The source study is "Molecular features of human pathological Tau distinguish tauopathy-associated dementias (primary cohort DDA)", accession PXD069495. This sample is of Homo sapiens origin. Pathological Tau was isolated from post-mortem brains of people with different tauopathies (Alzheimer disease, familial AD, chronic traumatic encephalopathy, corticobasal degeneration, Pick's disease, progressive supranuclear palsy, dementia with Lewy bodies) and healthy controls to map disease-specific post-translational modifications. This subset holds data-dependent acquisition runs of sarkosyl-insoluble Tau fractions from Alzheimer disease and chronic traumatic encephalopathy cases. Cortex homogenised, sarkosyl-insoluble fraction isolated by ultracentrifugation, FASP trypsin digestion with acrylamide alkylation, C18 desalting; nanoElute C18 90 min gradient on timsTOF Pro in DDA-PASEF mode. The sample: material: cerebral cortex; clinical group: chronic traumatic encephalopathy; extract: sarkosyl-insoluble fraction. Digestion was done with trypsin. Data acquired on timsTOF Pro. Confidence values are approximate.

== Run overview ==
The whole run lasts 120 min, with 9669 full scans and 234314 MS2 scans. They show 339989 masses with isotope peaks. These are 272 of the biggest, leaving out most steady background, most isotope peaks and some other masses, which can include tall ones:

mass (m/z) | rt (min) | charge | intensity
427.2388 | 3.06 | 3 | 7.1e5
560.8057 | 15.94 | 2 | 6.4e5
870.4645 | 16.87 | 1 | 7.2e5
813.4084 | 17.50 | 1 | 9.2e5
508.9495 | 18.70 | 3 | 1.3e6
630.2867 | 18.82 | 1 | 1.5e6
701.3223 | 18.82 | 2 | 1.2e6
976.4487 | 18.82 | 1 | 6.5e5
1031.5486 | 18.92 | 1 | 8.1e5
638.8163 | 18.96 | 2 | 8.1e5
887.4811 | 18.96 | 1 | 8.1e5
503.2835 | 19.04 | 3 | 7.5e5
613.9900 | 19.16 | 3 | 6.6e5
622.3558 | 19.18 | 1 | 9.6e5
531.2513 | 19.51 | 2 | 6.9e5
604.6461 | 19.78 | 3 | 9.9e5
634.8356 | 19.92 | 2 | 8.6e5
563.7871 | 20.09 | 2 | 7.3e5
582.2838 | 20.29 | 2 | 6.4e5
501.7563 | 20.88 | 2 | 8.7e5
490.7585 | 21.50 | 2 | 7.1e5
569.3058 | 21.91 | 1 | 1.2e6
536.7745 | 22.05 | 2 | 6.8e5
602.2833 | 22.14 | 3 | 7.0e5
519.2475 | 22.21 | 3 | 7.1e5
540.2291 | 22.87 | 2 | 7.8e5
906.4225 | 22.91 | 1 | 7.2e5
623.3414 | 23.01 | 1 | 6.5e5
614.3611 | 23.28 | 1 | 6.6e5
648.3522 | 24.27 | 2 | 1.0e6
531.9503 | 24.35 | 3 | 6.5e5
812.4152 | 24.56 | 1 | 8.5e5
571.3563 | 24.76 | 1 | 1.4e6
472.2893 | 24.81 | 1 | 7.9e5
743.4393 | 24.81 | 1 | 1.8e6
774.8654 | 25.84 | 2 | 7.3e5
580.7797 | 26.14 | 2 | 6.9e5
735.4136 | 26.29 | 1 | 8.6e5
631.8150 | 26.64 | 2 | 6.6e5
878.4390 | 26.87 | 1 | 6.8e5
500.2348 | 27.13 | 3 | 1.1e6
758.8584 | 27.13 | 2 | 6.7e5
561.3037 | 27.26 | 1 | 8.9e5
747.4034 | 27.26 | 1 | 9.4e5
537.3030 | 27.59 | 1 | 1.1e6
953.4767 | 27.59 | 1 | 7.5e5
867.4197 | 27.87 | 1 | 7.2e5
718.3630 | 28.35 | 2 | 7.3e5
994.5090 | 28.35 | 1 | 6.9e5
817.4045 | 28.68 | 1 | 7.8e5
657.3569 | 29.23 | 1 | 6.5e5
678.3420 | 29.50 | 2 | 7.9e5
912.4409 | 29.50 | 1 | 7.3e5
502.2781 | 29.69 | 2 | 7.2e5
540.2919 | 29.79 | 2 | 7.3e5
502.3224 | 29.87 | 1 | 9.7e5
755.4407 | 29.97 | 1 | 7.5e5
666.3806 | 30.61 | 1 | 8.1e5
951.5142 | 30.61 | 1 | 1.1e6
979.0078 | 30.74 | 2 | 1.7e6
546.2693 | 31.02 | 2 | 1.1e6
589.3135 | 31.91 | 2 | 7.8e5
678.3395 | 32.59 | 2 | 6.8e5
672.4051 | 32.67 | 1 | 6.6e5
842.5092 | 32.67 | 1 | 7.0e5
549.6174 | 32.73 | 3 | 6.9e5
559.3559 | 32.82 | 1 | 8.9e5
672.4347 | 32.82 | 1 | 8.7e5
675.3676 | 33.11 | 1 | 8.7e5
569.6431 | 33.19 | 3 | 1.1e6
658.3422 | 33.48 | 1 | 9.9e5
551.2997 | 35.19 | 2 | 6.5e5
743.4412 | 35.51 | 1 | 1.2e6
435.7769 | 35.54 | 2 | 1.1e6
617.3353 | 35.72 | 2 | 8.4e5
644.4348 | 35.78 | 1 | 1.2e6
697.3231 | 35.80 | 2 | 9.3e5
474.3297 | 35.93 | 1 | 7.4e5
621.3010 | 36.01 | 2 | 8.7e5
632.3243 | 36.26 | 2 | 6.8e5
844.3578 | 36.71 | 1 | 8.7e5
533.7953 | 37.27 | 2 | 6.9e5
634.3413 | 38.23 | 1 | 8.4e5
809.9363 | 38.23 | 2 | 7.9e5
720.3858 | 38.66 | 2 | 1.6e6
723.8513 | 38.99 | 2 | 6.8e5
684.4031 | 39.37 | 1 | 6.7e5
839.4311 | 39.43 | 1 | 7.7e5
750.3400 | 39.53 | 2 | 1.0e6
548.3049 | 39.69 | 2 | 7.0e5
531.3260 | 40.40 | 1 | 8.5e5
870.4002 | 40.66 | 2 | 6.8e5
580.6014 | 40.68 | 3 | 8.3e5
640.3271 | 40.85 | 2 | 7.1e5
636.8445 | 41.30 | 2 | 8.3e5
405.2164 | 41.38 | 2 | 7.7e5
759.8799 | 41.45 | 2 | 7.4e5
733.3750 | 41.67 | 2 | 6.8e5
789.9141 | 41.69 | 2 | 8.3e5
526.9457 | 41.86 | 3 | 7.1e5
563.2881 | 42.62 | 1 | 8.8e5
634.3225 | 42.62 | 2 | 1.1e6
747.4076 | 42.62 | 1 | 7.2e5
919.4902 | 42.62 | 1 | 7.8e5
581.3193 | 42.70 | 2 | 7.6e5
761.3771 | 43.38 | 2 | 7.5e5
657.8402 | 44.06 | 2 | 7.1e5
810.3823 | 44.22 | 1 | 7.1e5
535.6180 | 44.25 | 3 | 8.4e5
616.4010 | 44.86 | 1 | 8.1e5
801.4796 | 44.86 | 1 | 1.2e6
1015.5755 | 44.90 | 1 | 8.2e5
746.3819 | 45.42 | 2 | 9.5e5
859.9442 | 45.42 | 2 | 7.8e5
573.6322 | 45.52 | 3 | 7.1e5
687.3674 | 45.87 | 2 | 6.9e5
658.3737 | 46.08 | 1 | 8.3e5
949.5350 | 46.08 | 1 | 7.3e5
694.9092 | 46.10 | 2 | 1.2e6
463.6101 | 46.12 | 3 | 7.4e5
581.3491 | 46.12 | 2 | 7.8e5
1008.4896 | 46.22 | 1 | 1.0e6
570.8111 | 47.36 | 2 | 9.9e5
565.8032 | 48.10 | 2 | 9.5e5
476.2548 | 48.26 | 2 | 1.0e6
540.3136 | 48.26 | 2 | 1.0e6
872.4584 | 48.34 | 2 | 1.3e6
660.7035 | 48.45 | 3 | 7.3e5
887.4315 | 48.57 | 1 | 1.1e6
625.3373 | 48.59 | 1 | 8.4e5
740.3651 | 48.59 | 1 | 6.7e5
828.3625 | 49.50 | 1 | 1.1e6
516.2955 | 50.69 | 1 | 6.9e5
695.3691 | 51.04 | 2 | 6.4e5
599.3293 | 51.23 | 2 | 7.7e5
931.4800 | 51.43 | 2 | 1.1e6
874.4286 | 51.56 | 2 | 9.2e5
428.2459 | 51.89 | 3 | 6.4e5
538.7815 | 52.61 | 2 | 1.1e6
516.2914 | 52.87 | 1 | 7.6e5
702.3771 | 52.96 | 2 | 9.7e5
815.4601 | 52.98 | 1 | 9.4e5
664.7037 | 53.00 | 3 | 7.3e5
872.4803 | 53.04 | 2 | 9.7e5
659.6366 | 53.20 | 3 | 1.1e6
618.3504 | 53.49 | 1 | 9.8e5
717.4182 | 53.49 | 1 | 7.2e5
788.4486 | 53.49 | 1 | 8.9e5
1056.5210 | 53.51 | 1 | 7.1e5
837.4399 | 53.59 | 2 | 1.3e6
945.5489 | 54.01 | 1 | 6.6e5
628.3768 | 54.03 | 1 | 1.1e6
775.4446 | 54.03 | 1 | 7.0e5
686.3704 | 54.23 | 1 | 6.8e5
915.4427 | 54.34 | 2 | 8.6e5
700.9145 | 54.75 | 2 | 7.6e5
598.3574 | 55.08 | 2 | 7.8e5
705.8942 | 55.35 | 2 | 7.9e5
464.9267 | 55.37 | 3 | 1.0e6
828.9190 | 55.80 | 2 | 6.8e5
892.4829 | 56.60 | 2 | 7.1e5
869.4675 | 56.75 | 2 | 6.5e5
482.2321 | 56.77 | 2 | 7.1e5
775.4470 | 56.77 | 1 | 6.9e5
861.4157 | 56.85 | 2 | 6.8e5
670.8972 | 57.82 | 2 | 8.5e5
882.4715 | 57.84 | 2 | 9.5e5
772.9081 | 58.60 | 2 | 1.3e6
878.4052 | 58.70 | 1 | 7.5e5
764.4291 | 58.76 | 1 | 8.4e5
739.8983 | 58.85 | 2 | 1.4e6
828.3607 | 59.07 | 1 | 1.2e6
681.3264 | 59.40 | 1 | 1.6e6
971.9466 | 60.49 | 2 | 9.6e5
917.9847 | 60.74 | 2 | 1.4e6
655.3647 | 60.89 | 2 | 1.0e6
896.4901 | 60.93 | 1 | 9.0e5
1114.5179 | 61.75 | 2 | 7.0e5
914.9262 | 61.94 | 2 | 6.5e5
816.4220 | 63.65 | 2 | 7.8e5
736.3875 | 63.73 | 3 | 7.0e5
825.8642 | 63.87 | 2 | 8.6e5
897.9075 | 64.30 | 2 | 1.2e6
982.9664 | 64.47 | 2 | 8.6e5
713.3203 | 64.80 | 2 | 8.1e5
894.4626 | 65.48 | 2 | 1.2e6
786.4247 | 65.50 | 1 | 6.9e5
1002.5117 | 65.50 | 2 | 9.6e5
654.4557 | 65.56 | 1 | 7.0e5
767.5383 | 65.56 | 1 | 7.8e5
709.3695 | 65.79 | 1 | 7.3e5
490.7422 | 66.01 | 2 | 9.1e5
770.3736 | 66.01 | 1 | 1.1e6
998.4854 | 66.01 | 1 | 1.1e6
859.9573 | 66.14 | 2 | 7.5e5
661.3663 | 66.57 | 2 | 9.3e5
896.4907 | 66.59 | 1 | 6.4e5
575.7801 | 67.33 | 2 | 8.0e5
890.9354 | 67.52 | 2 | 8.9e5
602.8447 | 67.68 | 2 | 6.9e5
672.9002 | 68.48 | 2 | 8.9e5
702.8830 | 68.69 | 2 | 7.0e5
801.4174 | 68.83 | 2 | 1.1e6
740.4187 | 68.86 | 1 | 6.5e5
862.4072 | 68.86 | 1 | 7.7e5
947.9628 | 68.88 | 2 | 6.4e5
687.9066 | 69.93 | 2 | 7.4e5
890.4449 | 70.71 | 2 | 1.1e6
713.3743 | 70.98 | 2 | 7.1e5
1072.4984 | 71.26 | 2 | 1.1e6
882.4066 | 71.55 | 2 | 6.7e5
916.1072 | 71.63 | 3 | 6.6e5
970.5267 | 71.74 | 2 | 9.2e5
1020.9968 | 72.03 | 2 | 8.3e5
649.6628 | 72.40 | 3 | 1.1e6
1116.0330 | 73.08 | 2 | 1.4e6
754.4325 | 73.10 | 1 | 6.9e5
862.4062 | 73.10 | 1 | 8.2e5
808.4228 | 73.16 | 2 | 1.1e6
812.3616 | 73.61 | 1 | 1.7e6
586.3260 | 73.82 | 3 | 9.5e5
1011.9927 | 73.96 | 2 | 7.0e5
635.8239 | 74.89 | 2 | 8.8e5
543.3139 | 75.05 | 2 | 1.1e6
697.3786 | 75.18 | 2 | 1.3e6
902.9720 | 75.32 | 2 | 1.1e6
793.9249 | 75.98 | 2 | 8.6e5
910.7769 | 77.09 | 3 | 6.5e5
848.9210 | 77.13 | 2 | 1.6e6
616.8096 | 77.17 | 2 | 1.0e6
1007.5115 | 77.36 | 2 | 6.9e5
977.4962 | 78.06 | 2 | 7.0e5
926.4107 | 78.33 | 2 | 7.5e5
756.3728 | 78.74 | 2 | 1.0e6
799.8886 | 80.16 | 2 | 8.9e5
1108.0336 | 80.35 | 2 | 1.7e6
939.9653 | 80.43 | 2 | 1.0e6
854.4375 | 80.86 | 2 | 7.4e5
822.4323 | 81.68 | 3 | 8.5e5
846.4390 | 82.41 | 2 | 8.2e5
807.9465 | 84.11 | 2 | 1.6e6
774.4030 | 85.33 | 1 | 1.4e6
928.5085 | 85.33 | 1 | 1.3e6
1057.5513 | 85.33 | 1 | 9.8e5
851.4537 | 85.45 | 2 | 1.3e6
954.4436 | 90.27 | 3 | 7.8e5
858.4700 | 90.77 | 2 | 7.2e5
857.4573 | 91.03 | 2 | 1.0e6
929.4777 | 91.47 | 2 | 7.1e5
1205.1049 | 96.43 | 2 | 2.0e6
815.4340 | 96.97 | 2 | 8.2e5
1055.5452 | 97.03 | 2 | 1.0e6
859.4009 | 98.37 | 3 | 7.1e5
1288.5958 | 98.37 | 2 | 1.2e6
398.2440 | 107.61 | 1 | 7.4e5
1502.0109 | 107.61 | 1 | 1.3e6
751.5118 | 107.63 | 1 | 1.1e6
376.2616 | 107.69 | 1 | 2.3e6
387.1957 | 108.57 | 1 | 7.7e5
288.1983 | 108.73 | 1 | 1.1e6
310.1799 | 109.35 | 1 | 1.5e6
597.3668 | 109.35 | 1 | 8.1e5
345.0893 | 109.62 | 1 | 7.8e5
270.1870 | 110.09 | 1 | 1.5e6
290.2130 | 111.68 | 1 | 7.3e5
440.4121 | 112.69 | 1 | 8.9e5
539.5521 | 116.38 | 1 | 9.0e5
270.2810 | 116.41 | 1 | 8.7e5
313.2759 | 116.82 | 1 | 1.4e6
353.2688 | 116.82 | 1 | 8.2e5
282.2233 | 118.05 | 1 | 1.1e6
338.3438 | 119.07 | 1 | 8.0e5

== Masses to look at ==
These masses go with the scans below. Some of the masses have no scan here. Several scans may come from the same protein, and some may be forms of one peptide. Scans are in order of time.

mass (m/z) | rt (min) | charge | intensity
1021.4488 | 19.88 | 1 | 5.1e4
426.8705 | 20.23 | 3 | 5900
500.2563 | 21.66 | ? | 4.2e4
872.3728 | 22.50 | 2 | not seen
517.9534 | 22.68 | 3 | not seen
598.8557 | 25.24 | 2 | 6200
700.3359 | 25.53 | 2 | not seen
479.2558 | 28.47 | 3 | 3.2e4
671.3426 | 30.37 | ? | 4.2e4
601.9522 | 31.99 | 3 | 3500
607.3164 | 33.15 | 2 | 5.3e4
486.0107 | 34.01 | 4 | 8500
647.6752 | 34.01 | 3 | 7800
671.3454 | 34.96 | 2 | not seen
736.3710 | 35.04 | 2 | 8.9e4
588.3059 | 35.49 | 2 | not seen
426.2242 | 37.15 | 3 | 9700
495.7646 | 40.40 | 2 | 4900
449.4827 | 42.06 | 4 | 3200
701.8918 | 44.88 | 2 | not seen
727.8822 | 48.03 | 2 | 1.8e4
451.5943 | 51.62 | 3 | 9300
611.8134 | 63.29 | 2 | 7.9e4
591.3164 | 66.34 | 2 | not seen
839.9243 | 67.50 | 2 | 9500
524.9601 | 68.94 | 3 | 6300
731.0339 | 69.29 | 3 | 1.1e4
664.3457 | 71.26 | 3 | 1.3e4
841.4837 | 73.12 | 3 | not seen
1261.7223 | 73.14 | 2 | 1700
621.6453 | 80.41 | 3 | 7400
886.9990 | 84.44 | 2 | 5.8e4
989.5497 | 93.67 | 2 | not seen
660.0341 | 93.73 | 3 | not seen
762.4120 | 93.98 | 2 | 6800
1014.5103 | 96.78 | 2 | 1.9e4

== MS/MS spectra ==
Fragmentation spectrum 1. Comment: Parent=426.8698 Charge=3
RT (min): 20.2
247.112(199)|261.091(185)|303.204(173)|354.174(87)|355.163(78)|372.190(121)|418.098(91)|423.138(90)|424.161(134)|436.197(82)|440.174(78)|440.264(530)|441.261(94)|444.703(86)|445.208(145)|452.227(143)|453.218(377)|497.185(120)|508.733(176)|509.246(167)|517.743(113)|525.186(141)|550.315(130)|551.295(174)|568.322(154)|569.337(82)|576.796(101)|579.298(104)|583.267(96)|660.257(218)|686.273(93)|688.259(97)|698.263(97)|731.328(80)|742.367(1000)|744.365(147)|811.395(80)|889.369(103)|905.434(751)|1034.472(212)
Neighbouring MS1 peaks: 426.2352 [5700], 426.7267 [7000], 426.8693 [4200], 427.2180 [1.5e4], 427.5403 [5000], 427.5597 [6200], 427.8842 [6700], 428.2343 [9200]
Putative peptide: LMEYC(pam)QHGVK
Match probability: 99%
Fragment matches:
261.091 → ME internal
303.204 → y3
440.174 → C(pam)QH internal
440.264 → y4
444.703 → y7-NH3²⁺
453.218 → y7²⁺
508.733 → y8-H2O²⁺
517.743 → y8²⁺
551.295 → y5-NH3
568.322 → y5
583.267 → y9²⁺
742.367 → y6
905.434 → y7
1034.472 → y8

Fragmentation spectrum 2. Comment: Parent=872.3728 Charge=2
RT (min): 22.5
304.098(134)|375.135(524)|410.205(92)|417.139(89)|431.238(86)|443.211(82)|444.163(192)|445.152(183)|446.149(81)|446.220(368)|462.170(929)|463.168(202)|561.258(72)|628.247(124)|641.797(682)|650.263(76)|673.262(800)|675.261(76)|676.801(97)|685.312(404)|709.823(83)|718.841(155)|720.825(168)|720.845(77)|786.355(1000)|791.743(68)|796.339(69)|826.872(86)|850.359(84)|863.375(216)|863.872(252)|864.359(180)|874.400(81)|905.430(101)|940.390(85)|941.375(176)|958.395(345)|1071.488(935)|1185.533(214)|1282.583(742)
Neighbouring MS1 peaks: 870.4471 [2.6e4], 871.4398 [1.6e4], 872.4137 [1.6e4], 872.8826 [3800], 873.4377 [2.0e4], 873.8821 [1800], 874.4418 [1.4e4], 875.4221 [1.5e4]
Putative peptide: C(pam)EASPNPTSPQDC(pam)PR
Match probability: 99%
Fragment matches:
304.098 → b2
375.135 → b3
410.205 → PNPT internal
446.220 → y3
462.170 → b4
641.797 → y11²⁺
673.262 → b6
676.801 → y12-NH3²⁺
685.312 → y12²⁺
720.825 → y13²⁺
786.355 → y6
863.375 → p-H2O²⁺
863.872 → p-NH3²⁺
940.390 → b9-H2O
941.375 → b9-NH3
958.395 → b9
1071.488 → y9
1185.533 → y10
1282.583 → y11

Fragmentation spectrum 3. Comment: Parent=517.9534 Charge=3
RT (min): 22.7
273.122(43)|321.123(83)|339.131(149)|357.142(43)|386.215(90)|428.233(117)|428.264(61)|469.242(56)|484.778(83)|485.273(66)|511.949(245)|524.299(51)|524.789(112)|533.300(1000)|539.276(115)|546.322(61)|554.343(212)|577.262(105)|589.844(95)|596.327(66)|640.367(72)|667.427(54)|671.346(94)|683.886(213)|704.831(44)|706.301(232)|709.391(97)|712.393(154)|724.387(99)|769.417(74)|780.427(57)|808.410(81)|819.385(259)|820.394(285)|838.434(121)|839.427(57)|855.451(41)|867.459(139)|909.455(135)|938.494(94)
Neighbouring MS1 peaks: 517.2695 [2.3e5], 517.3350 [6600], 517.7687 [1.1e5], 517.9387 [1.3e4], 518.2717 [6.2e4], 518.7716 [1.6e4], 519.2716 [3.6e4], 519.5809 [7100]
Putative peptide: QGSTIPINQARPNR
Match probability: 99%
Fragment matches:
273.122 → b3
357.142 → b4-NH3
386.215 → y3
428.233 → y7²⁺
469.242 → b5-H2O
484.778 → y8²⁺
511.949 → p-H2O³⁺
524.789 → y9-NH3²⁺
533.300 → y9²⁺
589.844 → y10²⁺
596.327 → y5-NH3
640.367 → y11²⁺
683.886 → y12²⁺
712.393 → y13²⁺
724.387 → y6-NH3
838.434 → y7-NH3
855.451 → y7

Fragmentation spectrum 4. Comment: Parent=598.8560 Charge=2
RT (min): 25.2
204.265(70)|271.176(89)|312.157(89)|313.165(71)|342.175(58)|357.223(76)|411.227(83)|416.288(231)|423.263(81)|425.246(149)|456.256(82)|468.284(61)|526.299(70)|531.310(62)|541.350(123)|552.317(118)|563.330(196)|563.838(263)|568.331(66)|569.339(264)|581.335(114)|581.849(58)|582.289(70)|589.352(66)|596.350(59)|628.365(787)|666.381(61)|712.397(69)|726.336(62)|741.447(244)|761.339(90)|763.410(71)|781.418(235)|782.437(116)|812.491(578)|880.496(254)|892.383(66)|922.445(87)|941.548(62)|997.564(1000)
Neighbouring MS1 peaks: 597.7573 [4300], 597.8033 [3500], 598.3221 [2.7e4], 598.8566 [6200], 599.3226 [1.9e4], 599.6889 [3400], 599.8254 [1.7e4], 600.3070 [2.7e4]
Putative peptide: AKGQALPDVVAK
Match probability: 99%
Fragment matches:
416.288 → y4
456.256 → b5
531.310 → y5
552.317 → b6-NH3
563.330 → y11²⁺
569.339 → b6
628.365 → y6
666.381 → b7
741.447 → y7
763.410 → b8-H2O
781.418 → b8
812.491 → y8
880.496 → b9
997.564 → y10

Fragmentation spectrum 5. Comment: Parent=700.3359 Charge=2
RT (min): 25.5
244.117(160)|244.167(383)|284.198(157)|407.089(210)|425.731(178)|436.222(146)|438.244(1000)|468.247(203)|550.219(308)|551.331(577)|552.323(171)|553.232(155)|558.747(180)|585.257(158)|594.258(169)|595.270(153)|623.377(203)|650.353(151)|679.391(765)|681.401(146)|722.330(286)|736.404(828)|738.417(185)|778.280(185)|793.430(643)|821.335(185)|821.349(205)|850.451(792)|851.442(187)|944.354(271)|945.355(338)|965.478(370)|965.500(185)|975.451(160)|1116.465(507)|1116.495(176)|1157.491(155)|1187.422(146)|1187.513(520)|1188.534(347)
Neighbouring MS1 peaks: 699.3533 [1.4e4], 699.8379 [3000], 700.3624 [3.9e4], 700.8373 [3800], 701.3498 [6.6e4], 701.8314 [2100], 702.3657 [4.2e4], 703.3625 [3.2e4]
Putative peptide: VIAC(triox)DGGGGALGHPK
Match probability: 90%
Fragment matches:
244.167 → y2
284.198 → b3
425.731 → y10²⁺
438.244 → y4
550.219 → b5
551.331 → y5
558.747 → y12²⁺
585.257 → y13-H2O²⁺
594.258 → y13²⁺
679.391 → y7
736.404 → y8
793.430 → y9
850.451 → y10
965.478 → y11
1116.465 → y12
1187.513 → y13

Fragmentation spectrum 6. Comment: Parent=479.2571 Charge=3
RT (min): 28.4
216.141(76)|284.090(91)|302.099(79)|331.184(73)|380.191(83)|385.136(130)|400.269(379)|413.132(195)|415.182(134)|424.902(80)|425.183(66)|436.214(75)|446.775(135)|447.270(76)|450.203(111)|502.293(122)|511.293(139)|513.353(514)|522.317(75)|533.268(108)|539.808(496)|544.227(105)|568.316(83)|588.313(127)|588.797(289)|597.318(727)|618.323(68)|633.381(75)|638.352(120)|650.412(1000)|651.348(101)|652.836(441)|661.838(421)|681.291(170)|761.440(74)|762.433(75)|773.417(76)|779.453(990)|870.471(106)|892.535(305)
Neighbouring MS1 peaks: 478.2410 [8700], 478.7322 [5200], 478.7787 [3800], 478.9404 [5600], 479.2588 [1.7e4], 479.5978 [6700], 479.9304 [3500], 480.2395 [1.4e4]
Putative peptide: no reliable match

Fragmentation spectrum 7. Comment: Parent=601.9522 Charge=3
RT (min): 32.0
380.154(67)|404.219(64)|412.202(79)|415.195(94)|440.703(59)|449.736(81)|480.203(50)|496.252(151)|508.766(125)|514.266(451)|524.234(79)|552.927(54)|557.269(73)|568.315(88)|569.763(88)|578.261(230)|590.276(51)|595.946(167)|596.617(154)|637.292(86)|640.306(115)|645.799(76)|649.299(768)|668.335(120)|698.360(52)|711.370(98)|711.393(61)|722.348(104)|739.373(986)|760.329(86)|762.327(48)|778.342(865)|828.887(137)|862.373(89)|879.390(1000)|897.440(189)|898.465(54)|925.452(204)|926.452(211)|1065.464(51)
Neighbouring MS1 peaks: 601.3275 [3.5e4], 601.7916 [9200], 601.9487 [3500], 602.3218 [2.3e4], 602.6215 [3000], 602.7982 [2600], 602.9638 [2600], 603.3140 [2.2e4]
Putative peptide: GNDKVPGAWTEAC(pam)EQK
Match probability: 99%
Fragment matches:
404.219 → y3
412.202 → PGAW internal
415.195 → b4
496.252 → b5-H2O
514.266 → b5
524.234 → y8-H2O²⁺
569.763 → b11-NH3²⁺
578.261 → y4
595.946 → p-H2O³⁺
637.292 → y11-NH3²⁺
645.799 → y11²⁺
649.299 → y5
668.335 → b7
722.348 → b8-NH3
739.373 → b8
760.329 → y6-H2O
778.342 → y6
862.373 → y7-NH3
879.390 → y7
925.452 → b9
926.452 → b9+i
1065.464 → y8

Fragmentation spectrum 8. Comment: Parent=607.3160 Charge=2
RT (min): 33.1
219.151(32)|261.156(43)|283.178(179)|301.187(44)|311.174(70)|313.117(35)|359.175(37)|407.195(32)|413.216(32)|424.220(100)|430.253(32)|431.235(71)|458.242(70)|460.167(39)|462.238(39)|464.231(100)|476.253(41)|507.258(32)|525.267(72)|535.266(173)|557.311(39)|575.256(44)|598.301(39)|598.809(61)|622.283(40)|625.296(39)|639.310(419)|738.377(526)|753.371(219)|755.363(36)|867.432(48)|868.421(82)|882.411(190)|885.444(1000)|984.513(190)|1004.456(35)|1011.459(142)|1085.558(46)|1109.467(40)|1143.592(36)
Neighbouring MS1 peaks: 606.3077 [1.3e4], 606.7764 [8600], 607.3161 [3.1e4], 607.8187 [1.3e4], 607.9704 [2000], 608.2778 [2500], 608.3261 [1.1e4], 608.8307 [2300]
Putative peptide: AGTVFVNTYNK
Match probability: 99%
Fragment matches:
261.156 → y2
311.174 → b4-H2O
407.195 → y3-NH3
424.220 → y3
458.242 → b5-H2O
462.238 → FVNT internal
476.253 → b5
507.258 → y4-H2O
525.267 → y4
557.311 → b6-H2O
598.301 → p-H2O²⁺
598.809 → p-NH3²⁺
622.283 → y5-NH3
639.310 → y5
738.377 → y6
867.432 → y7-H2O
868.421 → y7-NH3
885.444 → y7
984.513 → y8
1085.558 → y9

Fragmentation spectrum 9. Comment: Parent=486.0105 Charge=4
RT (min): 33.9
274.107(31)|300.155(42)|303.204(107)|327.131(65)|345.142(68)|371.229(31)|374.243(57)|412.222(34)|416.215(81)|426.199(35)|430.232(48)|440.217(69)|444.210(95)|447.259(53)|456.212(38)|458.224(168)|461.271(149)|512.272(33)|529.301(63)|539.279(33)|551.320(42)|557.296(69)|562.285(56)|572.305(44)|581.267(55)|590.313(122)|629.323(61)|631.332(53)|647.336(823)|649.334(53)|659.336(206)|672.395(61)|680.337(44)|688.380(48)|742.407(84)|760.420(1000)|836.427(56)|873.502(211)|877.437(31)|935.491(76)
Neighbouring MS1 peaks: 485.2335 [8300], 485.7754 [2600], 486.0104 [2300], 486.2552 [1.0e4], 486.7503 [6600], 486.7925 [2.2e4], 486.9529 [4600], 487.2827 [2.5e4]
Putative peptide: KEGHEVVGVFTVPDKDGK
Match probability: 90%
Fragment matches:
430.232 → y8²⁺
447.259 → y4
562.285 → y5
581.267 → b5
631.332 → y12²⁺
659.336 → y6
680.337 → b6
836.427 → b8
935.491 → b9

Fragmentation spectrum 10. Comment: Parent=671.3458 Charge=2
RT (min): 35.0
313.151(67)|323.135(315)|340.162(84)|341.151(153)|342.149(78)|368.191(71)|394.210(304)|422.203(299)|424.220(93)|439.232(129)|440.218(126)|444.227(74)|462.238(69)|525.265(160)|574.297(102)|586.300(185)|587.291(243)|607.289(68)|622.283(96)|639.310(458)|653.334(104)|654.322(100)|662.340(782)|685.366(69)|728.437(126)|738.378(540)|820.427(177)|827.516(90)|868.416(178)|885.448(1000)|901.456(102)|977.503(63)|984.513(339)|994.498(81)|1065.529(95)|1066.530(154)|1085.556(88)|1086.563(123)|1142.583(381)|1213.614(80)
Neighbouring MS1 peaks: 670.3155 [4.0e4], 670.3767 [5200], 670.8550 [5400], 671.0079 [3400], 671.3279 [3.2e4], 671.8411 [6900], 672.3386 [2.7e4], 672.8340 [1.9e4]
Relative to scan 8, this peptide measures about 128.06 Da heavier. Recurring here: scan 8's y3, y4, y5, y6, y7, y8 and y9.
Putative peptide: QAGTVFVNTYNK
Match probability: 99%
Fragment matches:
340.162 → b4-H2O
341.151 → b4-NH3
424.220 → y3
439.232 → b5-H2O
440.218 → b5-NH3
525.265 → y4
586.300 → b6-H2O
622.283 → y5-NH3
639.310 → y5
662.340 → p-H2O²⁺
685.366 → b7-H2O
738.378 → y6
868.416 → y7-NH3
885.448 → y7
984.513 → y8
1085.556 → y9
1142.583 → y10
1213.614 → y11

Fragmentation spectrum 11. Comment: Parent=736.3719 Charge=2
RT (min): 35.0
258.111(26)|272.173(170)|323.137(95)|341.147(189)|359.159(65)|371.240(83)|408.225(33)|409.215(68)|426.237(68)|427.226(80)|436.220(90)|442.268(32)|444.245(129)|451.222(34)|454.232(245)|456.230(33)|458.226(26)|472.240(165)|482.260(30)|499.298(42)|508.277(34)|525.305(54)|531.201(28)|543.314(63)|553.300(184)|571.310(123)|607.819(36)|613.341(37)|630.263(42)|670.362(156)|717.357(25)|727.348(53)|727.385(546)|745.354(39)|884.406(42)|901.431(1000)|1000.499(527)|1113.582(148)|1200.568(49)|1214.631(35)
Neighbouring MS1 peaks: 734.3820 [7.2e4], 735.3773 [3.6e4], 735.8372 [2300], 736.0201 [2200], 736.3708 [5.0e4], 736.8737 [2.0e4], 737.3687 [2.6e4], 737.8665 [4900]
Putative peptide: EGATLVC(pam)GGNQVPR
Match probability: 99%
Fragment matches:
258.111 → b3
272.173 → y2
341.147 → b4-H2O
359.159 → b4
371.240 → y3
444.245 → a5
451.222 → y8²⁺
454.232 → b5-H2O
472.240 → b5
499.298 → y4
543.314 → a6
553.300 → b6-H2O
571.310 → b6
607.819 → y11²⁺
613.341 → y5
670.362 → y6
717.357 → a7
727.348 → b7-H2O
727.385 → y7
745.354 → b7
884.406 → y8-NH3
901.431 → y8
1000.499 → y9
1113.582 → y10
1200.568 → b12
1214.631 → y11

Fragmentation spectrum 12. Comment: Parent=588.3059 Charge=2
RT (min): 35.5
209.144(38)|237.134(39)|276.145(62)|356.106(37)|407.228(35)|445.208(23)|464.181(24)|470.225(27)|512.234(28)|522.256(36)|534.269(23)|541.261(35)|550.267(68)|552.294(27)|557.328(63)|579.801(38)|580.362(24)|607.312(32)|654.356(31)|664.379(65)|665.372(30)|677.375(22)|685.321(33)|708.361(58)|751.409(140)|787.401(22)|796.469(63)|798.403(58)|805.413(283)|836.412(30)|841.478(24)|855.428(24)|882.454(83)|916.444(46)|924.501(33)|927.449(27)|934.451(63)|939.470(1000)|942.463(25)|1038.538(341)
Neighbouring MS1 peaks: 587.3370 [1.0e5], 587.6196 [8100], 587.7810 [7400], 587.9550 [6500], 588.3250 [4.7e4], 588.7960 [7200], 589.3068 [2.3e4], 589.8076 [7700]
Putative peptide: HVGMSIQTFR
Match probability: 99%
Fragment matches:
237.134 → b2
276.145 → b3-H2O
534.269 → y4-NH3
664.379 → y5
751.409 → y6
836.412 → b8-H2O
882.454 → y7
939.470 → y8
1038.538 → y9

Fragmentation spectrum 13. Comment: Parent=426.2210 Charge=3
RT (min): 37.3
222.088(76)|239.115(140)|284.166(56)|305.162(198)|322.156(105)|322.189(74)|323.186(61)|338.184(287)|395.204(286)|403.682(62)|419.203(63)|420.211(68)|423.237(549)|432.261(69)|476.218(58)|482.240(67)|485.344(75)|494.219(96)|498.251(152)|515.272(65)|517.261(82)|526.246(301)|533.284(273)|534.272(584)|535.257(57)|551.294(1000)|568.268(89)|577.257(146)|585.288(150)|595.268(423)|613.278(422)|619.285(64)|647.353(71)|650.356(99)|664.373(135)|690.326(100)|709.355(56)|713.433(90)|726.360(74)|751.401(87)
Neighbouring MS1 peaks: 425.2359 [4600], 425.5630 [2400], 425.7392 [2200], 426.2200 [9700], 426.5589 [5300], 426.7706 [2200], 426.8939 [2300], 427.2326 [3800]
Against scan 12, the neutral mass is about 101.04 Da heavier. Recurring here: scan 12's y5 and y6. Shifted by that mass: scan 12's b2 to 338.184 (b3 here).
Putative peptide: THVGMSIQTFR
Match probability: 99%
Fragment matches:
239.115 → b2
305.162 → y2-NH3
322.189 → y2
338.184 → b3
395.204 → b4
419.203 → b8-NH3²⁺
420.211 → p-H2O³⁺
423.237 → y3
498.251 → a5
526.246 → b5
533.284 → y4-H2O
534.272 → y4-NH3
551.294 → y4
595.268 → b6-H2O
613.278 → b6
647.353 → y5-NH3
664.373 → y5
726.360 → b7
751.401 → y6

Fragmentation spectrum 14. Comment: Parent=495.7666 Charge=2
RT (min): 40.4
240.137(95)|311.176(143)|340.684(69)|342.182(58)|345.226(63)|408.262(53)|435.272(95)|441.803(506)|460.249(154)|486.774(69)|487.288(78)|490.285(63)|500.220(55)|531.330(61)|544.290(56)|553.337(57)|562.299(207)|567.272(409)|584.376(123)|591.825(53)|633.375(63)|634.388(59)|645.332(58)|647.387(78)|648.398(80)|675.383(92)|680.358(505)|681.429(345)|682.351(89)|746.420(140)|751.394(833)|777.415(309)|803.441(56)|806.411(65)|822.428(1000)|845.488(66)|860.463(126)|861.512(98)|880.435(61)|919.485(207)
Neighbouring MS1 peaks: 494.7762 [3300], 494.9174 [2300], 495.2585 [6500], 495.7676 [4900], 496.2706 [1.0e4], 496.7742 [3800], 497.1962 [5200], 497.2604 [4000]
Putative peptide: APAALC(pam)AFR
Match probability: 99%
Fragment matches:
240.137 → b3
311.176 → b4
340.684 → y5²⁺
460.249 → y8²⁺
567.272 → y4
680.358 → y5
751.394 → y6
822.428 → y7
919.485 → y8

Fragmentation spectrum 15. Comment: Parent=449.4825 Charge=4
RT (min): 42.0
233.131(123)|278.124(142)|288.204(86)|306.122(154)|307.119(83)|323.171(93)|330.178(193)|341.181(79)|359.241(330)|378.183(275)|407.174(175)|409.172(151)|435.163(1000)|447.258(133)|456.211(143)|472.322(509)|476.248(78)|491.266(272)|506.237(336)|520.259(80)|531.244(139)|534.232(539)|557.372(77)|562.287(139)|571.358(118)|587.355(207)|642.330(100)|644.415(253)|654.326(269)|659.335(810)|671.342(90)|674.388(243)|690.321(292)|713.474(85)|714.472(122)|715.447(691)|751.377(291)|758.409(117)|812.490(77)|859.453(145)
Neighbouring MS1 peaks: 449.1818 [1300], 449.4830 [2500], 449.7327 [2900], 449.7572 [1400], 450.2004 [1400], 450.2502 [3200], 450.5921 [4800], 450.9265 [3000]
Compared with scan 9, the neutral mass is about 146.11 Da lighter. The peaks in common include scan 9's y4, y5 and y6. Moved by the same mass: that scan's b5 to 435.163 (b4 here), b6 to 534.232 (b5 here), b8 to 690.321 (b7 here).
Putative peptide: (pyro)-EGHEVVGVFTVPDKDGK
Match probability: 70%
Other possibilities: anything else, probability 30%
Fragment matches:
278.124 → a3
306.122 → b3
330.178 → y6²⁺
341.181 → PDK internal
435.163 → b4
447.258 → y4
456.211 → PDKD internal
506.237 → a5
534.232 → b5
562.287 → y5
659.335 → y6
690.321 → b7
758.409 → y7
859.453 → y8

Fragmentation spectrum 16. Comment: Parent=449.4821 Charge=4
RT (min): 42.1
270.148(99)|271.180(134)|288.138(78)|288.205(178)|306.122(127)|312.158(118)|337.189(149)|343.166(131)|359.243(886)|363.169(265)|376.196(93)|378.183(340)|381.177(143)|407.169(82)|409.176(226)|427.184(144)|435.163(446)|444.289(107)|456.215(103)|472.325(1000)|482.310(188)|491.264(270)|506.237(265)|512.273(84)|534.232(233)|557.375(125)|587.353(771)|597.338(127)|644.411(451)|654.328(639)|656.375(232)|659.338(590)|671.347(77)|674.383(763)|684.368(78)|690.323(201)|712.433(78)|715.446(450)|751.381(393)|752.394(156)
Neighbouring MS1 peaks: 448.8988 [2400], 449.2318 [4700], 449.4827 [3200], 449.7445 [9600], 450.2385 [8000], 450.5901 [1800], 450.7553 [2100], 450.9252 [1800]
Putative peptide: (pyro)-EGHEVVGVFTVPDKDGK
Match probability: 35%
Other possibilities: anything else, probability 65%
Fragment matches:
306.122 → b3
407.169 → a4
435.163 → b4
506.237 → a5
534.232 → b5
659.338 → y6
690.323 → b7

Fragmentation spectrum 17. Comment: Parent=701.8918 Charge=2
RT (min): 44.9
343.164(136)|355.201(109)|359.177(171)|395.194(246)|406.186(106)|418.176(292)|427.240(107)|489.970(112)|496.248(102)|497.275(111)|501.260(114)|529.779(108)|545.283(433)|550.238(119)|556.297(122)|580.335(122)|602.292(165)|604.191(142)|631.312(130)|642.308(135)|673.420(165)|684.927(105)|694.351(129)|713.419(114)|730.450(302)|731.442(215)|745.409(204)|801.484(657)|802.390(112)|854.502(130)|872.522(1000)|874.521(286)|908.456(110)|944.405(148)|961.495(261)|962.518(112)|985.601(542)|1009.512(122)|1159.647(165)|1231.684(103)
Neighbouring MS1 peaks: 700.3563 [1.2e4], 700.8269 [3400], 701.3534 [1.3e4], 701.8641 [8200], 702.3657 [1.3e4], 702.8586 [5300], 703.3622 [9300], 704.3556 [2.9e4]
Putative peptide: TAAC(pam)LAAGNTVVIK
Match probability: 90%
Fragment matches:
359.177 → AC(pam)L internal
418.176 → b4
580.335 → y11²⁺
602.292 → b6
673.420 → y6
713.419 → y7-NH3
730.450 → y7
801.484 → y8
854.502 → y9-H2O
872.522 → y9
985.601 → y10
1159.647 → y11

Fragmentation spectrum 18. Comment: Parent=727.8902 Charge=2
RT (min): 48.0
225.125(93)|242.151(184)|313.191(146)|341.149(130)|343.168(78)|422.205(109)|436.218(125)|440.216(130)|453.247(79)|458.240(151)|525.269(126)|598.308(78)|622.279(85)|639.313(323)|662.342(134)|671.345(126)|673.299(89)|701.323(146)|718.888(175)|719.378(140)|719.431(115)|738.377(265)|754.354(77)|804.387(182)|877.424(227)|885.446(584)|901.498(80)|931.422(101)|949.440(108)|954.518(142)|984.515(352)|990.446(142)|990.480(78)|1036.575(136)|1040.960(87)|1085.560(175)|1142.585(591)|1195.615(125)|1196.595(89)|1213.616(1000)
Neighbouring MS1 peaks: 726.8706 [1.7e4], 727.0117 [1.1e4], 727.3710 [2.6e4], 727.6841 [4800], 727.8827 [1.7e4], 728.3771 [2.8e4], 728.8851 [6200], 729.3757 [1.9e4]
Compared with scan 10, the neutral mass is about 113.09 Da heavier. Shared peaks include that scan's y4, y5, y6, y7, y8, y9, y10 and y11.
Putative peptide: LQAGTVFVNTYNK
Match probability: 99%
Fragment matches:
225.125 → b2-NH3
242.151 → b2
313.191 → b3
453.247 → b5-H2O
525.269 → y4
598.308 → y11-H2O²⁺
622.279 → y5-NH3
639.313 → y5
662.342 → y12-H2O²⁺
671.345 → y12²⁺
718.888 → p-H2O²⁺
719.378 → p-NH3²⁺
738.377 → y6
885.446 → y7
984.515 → y8
1085.560 → y9
1142.585 → y10
1195.615 → y11-H2O
1196.595 → y11-NH3
1213.616 → y11

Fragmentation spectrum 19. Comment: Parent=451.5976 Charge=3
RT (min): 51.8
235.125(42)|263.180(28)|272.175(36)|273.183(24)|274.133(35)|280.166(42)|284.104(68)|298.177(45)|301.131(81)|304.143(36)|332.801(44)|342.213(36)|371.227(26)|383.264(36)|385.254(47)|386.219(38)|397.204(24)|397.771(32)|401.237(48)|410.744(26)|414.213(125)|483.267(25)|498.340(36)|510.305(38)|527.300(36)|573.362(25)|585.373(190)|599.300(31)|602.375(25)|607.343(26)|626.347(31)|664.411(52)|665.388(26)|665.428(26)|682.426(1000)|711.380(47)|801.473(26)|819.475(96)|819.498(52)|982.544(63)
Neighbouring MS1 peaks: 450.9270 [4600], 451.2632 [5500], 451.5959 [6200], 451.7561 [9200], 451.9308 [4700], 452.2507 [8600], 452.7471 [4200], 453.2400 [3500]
Putative peptide: GSIIYHPSLLPR
Match probability: 90%
Other possibilities: GSIIYHPSILPR, probability 10%
These differ only by I and L, which have the same mass.
Fragment matches (top candidate):
272.175 → y2
280.166 → PSL-H2O internal
298.177 → PSL internal
301.131 → YH internal
371.227 → b4
385.254 → y3
401.237 → y7-H2O²⁺
414.213 → IYH internal
483.267 → y8-NH3²⁺
498.340 → y4
527.300 → IIYH internal
585.373 → y5
664.411 → y6-H2O
665.388 → y6-NH3
682.426 → y6
801.473 → y7-H2O
819.475 → y7
982.544 → y8

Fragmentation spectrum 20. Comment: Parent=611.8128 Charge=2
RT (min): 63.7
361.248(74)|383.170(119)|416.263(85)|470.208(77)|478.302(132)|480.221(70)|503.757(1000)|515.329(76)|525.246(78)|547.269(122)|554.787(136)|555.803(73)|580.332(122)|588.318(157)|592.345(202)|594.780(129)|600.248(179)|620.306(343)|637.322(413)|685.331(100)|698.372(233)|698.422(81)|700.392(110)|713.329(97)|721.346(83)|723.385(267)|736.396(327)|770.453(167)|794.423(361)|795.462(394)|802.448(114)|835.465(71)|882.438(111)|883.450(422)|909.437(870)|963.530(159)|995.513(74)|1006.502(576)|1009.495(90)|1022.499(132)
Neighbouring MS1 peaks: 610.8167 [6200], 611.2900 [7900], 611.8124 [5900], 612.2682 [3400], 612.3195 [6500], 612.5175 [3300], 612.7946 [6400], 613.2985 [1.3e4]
Putative peptide: NPQFVFDIDK
Match probability: 90%
Fragment matches:
470.208 → b4-NH3
554.787 → y9²⁺
637.322 → y5
736.396 → y6
883.450 → y7

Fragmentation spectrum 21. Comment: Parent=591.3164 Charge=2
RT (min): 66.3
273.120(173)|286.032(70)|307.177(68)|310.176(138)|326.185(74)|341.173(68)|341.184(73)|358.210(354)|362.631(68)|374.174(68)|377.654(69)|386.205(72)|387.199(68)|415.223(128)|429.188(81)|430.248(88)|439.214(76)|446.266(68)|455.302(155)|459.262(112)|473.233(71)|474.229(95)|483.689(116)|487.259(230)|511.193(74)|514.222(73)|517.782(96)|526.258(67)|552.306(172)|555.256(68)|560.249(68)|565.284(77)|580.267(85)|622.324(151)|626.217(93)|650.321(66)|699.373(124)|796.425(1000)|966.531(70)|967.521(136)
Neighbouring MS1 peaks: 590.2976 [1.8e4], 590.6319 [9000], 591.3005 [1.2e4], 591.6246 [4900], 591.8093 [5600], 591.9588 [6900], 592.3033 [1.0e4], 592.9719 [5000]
Putative peptide: SQGIPFLEYK
Match probability: 99%
Fragment matches:
273.120 → b3
310.176 → y2
341.184 → y5-H2O²⁺
358.210 → a4
386.205 → b4
439.214 → y3
487.259 → PFLE internal
552.306 → y4
650.321 → PFLEY internal
699.373 → y5
796.425 → y6
966.531 → y8

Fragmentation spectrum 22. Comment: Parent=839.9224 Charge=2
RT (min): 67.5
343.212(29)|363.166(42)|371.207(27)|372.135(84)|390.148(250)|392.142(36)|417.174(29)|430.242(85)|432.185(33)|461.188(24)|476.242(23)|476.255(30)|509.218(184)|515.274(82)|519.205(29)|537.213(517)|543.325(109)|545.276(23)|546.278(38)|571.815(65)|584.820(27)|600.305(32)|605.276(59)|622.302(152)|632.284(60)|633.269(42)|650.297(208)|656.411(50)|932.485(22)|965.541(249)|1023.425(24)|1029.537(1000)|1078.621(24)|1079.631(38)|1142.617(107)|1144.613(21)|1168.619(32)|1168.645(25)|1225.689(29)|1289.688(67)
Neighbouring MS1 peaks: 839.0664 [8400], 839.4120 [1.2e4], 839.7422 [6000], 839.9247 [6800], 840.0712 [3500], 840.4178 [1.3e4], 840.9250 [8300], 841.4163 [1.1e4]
Putative peptide: C(pam)SQFIPM(ox)EIISAPR
Match probability: 99%
Fragment matches:
343.212 → y3
363.166 → SQF internal
372.135 → b3-H2O
390.148 → b3
430.242 → y4
509.218 → a4
515.274 → y9²⁺
519.205 → b4-H2O
537.213 → b4
543.325 → y5
571.815 → y10²⁺
600.305 → PM(ox)EII internal
622.302 → a5
632.284 → b5-H2O
633.269 → b5-NH3
650.297 → b5
656.411 → y6
932.485 → y8
965.541 → y9-CH4SO
1023.425 → b8
1029.537 → y9
1078.621 → y10-CH4SO
1142.617 → y10
1225.689 → y11-CH4SO
1289.688 → y11

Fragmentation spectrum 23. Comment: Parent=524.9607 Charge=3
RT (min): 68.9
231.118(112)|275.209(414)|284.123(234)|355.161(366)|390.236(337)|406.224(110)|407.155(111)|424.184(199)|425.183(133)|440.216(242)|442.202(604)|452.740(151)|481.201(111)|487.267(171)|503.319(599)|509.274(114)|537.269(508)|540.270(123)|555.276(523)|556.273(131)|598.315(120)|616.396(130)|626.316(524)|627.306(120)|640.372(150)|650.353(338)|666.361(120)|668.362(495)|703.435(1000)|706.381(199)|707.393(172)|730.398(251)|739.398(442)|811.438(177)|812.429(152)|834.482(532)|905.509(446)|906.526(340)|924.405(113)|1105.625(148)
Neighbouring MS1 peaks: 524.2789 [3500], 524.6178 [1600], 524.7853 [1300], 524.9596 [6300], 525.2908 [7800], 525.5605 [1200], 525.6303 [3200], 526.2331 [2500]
Putative peptide: IPEGASLAMSLIDKK
Match probability: 99%
Fragment matches:
275.209 → y2
284.123 → PEG internal
355.161 → PEGA internal
390.236 → y3
487.267 → y14³⁺
503.319 → y4
537.269 → b6-H2O
555.276 → b6
616.396 → y5
650.353 → b7-H2O
668.362 → b7
703.435 → y6
730.398 → y14²⁺
739.398 → b8
834.482 → y7
905.509 → y8
1105.625 → y10

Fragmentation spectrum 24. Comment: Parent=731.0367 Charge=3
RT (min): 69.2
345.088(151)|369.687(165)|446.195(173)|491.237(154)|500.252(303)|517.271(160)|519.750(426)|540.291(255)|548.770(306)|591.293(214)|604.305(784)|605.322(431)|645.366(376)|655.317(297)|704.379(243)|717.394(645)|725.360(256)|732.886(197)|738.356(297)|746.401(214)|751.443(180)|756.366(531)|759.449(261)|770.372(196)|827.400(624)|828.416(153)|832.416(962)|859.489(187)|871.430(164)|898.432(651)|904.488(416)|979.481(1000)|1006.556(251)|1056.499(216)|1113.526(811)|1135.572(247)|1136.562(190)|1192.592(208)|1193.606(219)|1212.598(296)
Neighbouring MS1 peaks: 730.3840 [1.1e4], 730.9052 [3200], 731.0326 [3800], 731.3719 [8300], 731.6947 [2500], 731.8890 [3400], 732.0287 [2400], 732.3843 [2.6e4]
Putative peptide: LSDVAHGVWIGGVACEPLPDR
Match probability: 35%
Other possibilities: anything else, probability 65%
Fragment matches:
491.237 → y9-H2O²⁺
519.750 → y10-H2O²⁺
1056.499 → y10
1113.526 → y11
1135.572 → b11
1192.592 → b12
1193.606 → b12+i

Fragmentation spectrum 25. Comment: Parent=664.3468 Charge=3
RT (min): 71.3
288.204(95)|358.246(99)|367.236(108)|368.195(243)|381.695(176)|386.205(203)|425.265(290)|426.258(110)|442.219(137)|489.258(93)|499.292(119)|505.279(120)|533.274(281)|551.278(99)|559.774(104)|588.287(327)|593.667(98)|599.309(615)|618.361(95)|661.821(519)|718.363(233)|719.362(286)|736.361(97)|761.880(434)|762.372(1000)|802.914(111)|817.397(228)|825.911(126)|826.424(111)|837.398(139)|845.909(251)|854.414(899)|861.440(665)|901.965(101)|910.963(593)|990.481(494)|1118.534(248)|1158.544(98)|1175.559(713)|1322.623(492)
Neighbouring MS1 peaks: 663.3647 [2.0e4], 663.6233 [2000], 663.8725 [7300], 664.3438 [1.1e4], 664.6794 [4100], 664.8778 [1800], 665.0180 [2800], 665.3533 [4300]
Putative peptide: AVIGQSLFGQEVYC(pam)HLR
Match probability: 99%
Fragment matches:
288.204 → y2
381.695 → y5²⁺
386.205 → IGQS internal
425.265 → y3
559.774 → y8²⁺
588.287 → y9²⁺
599.309 → y4
661.821 → y10²⁺
718.363 → y11²⁺
761.880 → y12²⁺
762.372 → y5
817.397 → y13-NH3²⁺
825.911 → y13²⁺
845.909 → y14-NH3²⁺
854.414 → y14²⁺
861.440 → y6
901.965 → y15-H2O²⁺
910.963 → y15²⁺
990.481 → y7
1118.534 → y8
1158.544 → y9-NH3
1175.559 → y9
1322.623 → y10

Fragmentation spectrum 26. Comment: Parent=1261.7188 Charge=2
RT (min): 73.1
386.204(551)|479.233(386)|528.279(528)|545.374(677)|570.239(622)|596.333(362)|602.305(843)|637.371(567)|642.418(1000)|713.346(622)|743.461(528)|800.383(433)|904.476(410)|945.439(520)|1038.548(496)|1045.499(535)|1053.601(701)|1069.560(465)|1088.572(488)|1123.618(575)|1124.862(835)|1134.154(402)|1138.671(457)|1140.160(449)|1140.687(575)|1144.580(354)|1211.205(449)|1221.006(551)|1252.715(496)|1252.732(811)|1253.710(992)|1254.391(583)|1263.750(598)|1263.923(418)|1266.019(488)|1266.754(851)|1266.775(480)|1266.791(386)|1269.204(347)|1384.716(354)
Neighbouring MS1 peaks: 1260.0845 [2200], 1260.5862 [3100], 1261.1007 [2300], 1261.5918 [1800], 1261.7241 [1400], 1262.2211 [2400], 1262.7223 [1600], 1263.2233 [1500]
Putative peptide: TAAC(pam)LAAGNTVVIKPAQVTPLTALK
Match probability: 90%
Fragment matches:
545.374 → y5
602.305 → b6
642.418 → y6
743.461 → y7
945.439 → b10
1123.618 → b23-NH3²⁺
1138.671 → y11
1140.160 → y22²⁺
1211.205 → y24²⁺
1252.715 → p-H2O²⁺
1266.775 → y12

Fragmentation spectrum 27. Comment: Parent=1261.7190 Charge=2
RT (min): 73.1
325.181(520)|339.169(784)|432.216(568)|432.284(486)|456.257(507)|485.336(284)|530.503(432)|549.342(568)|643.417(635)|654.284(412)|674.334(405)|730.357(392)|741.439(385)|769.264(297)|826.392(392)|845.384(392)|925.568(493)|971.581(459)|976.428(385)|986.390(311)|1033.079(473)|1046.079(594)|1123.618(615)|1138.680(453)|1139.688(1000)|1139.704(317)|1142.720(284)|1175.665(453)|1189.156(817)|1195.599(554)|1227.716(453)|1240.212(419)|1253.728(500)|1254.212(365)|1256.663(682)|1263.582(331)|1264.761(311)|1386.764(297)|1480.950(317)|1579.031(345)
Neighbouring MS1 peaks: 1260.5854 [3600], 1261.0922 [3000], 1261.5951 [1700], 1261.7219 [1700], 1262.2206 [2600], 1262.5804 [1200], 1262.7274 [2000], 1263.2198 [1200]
Putative peptide: TAAC(pam)LAAGNTVVIKPAQVTPLTALK
Match probability: 90%
Fragment matches:
432.284 → y4
730.357 → b8
826.392 → b9-H2O
925.568 → y18²⁺
1046.079 → b21²⁺
1123.618 → b23-NH3²⁺
1138.680 → y11
1175.665 → y23²⁺
1256.663 → b13

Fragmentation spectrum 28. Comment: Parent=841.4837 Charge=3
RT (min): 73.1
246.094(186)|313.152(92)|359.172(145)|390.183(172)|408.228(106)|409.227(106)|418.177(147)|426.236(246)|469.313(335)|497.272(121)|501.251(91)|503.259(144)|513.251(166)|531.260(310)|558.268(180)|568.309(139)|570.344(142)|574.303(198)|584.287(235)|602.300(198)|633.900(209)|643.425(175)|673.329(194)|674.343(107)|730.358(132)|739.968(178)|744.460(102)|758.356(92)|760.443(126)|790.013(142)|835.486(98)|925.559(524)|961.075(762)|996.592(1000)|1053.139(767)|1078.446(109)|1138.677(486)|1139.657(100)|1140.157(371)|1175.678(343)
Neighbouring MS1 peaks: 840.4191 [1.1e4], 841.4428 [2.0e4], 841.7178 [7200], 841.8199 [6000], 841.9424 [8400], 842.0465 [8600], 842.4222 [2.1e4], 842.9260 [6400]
Same neutral mass as scan 27, in a different charge state and at about the same time. The peaks in common include scan 27's b8, y11, y18²⁺ and y23²⁺.
Putative peptide: TAAC(pam)LAAGNTVVIKPAQVTPLTALK
Match probability: 90%
Fragment matches:
359.172 → AC(pam)L internal
390.183 → a4
418.177 → b4
426.236 → QVTP internal
497.272 → PAQVT internal
513.251 → b5-H2O
531.260 → b5
574.303 → a6
584.287 → b6-H2O
602.300 → b6
633.900 → y12²⁺
673.329 → b7
730.358 → b8
739.968 → y14²⁺
760.443 → y22³⁺
835.486 → p-H2O³⁺
925.559 → y18²⁺
961.075 → y19²⁺
996.592 → y20²⁺
1053.139 → y21²⁺
1138.677 → y11
1140.157 → y22²⁺
1175.678 → y23²⁺

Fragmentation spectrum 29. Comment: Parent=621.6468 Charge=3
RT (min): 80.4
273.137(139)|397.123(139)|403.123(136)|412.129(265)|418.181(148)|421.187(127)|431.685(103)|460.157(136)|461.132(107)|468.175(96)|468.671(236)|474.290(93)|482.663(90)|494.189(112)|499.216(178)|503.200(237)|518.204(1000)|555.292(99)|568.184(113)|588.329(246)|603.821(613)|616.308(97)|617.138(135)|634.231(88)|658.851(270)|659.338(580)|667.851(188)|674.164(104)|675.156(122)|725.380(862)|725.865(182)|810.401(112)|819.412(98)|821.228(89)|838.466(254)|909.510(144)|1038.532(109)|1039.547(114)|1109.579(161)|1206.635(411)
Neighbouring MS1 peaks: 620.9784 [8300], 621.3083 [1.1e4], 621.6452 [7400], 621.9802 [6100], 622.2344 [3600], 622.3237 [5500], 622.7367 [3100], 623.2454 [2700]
Putative peptide: INWDQPAEAIHNWIR
Match probability: 99%
Fragment matches:
555.292 → y9²⁺
588.329 → y4
603.821 → y10²⁺
658.851 → y11-H2O²⁺
659.338 → y11-NH3²⁺
667.851 → y11²⁺
725.380 → y5
838.466 → y6
909.510 → y7
1038.532 → y8
1109.579 → y9
1206.635 → y10

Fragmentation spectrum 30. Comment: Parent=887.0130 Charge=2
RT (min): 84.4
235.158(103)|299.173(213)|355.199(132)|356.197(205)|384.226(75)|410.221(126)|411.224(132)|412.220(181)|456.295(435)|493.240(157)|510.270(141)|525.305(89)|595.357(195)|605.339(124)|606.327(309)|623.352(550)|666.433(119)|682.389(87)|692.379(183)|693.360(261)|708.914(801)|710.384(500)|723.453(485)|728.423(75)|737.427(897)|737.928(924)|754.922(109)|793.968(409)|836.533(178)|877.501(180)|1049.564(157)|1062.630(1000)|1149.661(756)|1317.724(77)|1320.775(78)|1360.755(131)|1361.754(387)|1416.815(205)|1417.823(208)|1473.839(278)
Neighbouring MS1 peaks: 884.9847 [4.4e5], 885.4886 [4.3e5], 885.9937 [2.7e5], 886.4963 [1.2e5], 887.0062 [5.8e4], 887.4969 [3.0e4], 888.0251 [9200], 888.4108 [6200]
Putative peptide: no peptide assigned

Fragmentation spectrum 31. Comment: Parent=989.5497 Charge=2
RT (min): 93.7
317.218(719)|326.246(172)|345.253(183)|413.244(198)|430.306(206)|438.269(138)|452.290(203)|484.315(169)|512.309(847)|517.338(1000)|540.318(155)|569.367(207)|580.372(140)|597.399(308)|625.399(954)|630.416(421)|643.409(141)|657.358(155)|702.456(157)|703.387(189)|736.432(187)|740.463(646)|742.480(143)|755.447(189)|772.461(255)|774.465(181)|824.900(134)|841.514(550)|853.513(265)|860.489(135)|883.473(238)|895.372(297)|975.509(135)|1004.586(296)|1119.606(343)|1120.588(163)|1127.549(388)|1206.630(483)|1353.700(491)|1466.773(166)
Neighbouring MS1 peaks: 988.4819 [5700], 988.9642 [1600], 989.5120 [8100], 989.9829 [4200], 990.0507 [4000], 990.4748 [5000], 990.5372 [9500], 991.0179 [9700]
Putative peptide: VILGEIFSDYTPAQVVVK
Match probability: 99%
Fragment matches:
326.246 → b3
345.253 → y3
484.315 → a5
512.309 → b5
597.399 → a6
625.399 → b6
643.409 → y6
740.463 → y7
772.461 → b7
841.514 → y8
883.473 → y16²⁺
1004.586 → y9
1119.606 → y10
1206.630 → y11
1353.700 → y12
1466.773 → y13

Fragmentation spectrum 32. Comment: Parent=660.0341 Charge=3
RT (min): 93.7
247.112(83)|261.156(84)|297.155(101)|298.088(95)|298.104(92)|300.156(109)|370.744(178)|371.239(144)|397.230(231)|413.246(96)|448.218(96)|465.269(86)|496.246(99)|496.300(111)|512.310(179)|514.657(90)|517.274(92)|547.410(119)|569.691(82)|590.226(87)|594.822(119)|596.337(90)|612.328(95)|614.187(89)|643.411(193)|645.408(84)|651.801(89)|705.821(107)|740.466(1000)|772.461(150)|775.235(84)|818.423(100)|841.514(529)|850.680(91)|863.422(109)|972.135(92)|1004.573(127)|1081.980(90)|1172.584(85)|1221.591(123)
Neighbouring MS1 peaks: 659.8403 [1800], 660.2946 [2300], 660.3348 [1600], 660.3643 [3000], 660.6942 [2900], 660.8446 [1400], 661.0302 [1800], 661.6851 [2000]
Same neutral mass as scan 31, in a different charge state and at about the same time. The peaks in common include that scan's b5, b7, y6, y7, y8 and y9.
Putative peptide: VILGEIFSDYTPAQVVVK
Match probability: 90%
Fragment matches:
297.155 → PAQ internal
300.156 → LGE internal
370.744 → y7²⁺
512.310 → b5
594.822 → y11-H2O²⁺
643.411 → y6
740.466 → y7
772.461 → b7
818.423 → y15-NH3²⁺
841.514 → y8
1004.573 → y9

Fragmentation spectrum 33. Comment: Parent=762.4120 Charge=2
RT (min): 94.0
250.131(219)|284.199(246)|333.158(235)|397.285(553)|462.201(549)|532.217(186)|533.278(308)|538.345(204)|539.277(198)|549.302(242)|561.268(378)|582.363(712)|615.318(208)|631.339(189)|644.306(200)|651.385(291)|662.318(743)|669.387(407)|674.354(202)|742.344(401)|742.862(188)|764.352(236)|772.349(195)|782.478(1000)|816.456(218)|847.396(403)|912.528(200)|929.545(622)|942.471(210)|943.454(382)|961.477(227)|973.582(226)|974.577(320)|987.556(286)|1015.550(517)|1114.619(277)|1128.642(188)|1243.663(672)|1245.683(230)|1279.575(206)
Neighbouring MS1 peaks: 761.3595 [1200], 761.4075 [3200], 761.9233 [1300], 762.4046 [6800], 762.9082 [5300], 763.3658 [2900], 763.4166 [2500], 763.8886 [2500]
Putative peptide: IAVIGQSLFGQEVY
Match probability: 99%
Fragment matches:
284.199 → b3
333.158 → FGQ internal
397.285 → b4
462.201 → FGQE internal
582.363 → b6
651.385 → b7-H2O
669.387 → b7
742.344 → y6
782.478 → b8
912.528 → b9-NH3
929.545 → b9
942.471 → y8
1114.619 → b11
1243.663 → b12

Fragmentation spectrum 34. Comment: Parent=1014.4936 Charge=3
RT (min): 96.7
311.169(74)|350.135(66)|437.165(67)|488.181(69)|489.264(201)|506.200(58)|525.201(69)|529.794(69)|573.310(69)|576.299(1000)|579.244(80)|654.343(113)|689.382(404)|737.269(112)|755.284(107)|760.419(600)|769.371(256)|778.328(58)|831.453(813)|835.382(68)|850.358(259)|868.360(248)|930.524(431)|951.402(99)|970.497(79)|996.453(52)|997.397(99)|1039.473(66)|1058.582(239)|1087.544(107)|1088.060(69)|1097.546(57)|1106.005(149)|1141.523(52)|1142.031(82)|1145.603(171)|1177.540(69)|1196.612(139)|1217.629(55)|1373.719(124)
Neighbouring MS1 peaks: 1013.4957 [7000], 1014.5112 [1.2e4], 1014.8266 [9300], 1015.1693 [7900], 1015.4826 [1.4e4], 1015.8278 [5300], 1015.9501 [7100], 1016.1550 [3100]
Putative peptide: none found

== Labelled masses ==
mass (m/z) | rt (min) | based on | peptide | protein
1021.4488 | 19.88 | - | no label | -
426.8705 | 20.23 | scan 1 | LMEYC(pam)QHGVK | ALDH1L1
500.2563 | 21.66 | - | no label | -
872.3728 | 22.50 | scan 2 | C(pam)EASPNPTSPQDC(pam)PR | PLXND1
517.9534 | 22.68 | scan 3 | QGSTIPINQARPNR | ALDH1L1 (or a close relative)
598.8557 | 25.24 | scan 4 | AKGQALPDVVAK | ALDH1L1
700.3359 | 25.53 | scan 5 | VIAC(triox)DGGGGALGHPK | NDUFS6
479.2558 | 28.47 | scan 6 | no label | -
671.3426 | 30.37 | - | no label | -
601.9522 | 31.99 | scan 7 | GNDKVPGAWTEAC(pam)EQK | ALDH1L1
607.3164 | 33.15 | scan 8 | AGTVFVNTYNK | ALDH1L1
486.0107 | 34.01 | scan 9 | KEGHEVVGVFTVPDKDGK | ALDH1L1
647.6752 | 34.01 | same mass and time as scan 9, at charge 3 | KEGHEVVGVFTVPDKDGK | ALDH1L1
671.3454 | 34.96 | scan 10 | QAGTVFVNTYNK | ALDH1L1
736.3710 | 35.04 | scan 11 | EGATLVC(pam)GGNQVPR | ALDH1L1
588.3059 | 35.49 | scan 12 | HVGMSIQTFR | ALDH1L1
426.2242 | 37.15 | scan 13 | THVGMSIQTFR | ALDH1L1
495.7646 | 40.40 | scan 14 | APAALC(pam)AFR | PLXND1
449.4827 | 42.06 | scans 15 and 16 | (pyro)-EGHEVVGVFTVPDKDGK (uncertain) | ALDH1L1, if the peptide is right
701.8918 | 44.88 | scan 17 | TAAC(pam)LAAGNTVVIK | ALDH1L1
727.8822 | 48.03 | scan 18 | LQAGTVFVNTYNK | ALDH1L1
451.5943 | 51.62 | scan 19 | GSIIYHPSLLPR | ALDH1L1 (or a close relative)
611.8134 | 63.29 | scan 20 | NPQFVFDIDK | PLXND1
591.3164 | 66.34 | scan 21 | SQGIPFLEYK | PLXND1
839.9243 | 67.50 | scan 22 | C(pam)SQFIPM(ox)EIISAPR | ALDH1L1
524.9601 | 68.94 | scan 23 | IPEGASLAMSLIDKK | PLXND1
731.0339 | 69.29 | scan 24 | LSDVAHGVWIGGVACEPLPDR (only a guess) | PLXND1, if the peptide is right
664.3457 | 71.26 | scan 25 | AVIGQSLFGQEVYC(pam)HLR | ALDH1L1
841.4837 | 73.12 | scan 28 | TAAC(pam)LAAGNTVVIKPAQVTPLTALK | ALDH1L1
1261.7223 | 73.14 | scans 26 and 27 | TAAC(pam)LAAGNTVVIKPAQVTPLTALK | ALDH1L1
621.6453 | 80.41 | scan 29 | INWDQPAEAIHNWIR | ALDH1L1
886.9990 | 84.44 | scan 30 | no label | -
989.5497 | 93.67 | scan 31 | VILGEIFSDYTPAQVVVK | LMTK3
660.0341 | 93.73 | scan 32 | VILGEIFSDYTPAQVVVK | LMTK3
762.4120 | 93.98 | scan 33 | IAVIGQSLFGQEVY | ALDH1L1
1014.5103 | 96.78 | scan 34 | no label | -

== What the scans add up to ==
- Scans 1, 3, 4, 7, 8, 9, 10, 11, 12, 13, 17, 18, 19, 22, 25, 26, 27, 28, 29 and 33: 18 peptides of Cytosolic 10-formyltetrahydrofolate dehydrogenase (ALDH1L1, O75891). These scans cover residues 3-38, 61-72, 86-99, 101-112, 211-241, 521-531, 541-554, 584-608, 758-781 and 853-865 of its 902 residues. 2 of the peptides could also come from a close relative. Scans 15 and 16 may belong here too.
- Scans 2, 14, 20, 21 and 23: 5 peptides of Plexin-D1 (PLXND1, Q9Y4D7). These scans cover residues 384-392, 740-754, 1343-1352, 1644-1658 and 1778-1787 of its 1925 residues. Scan 24 may belong here too.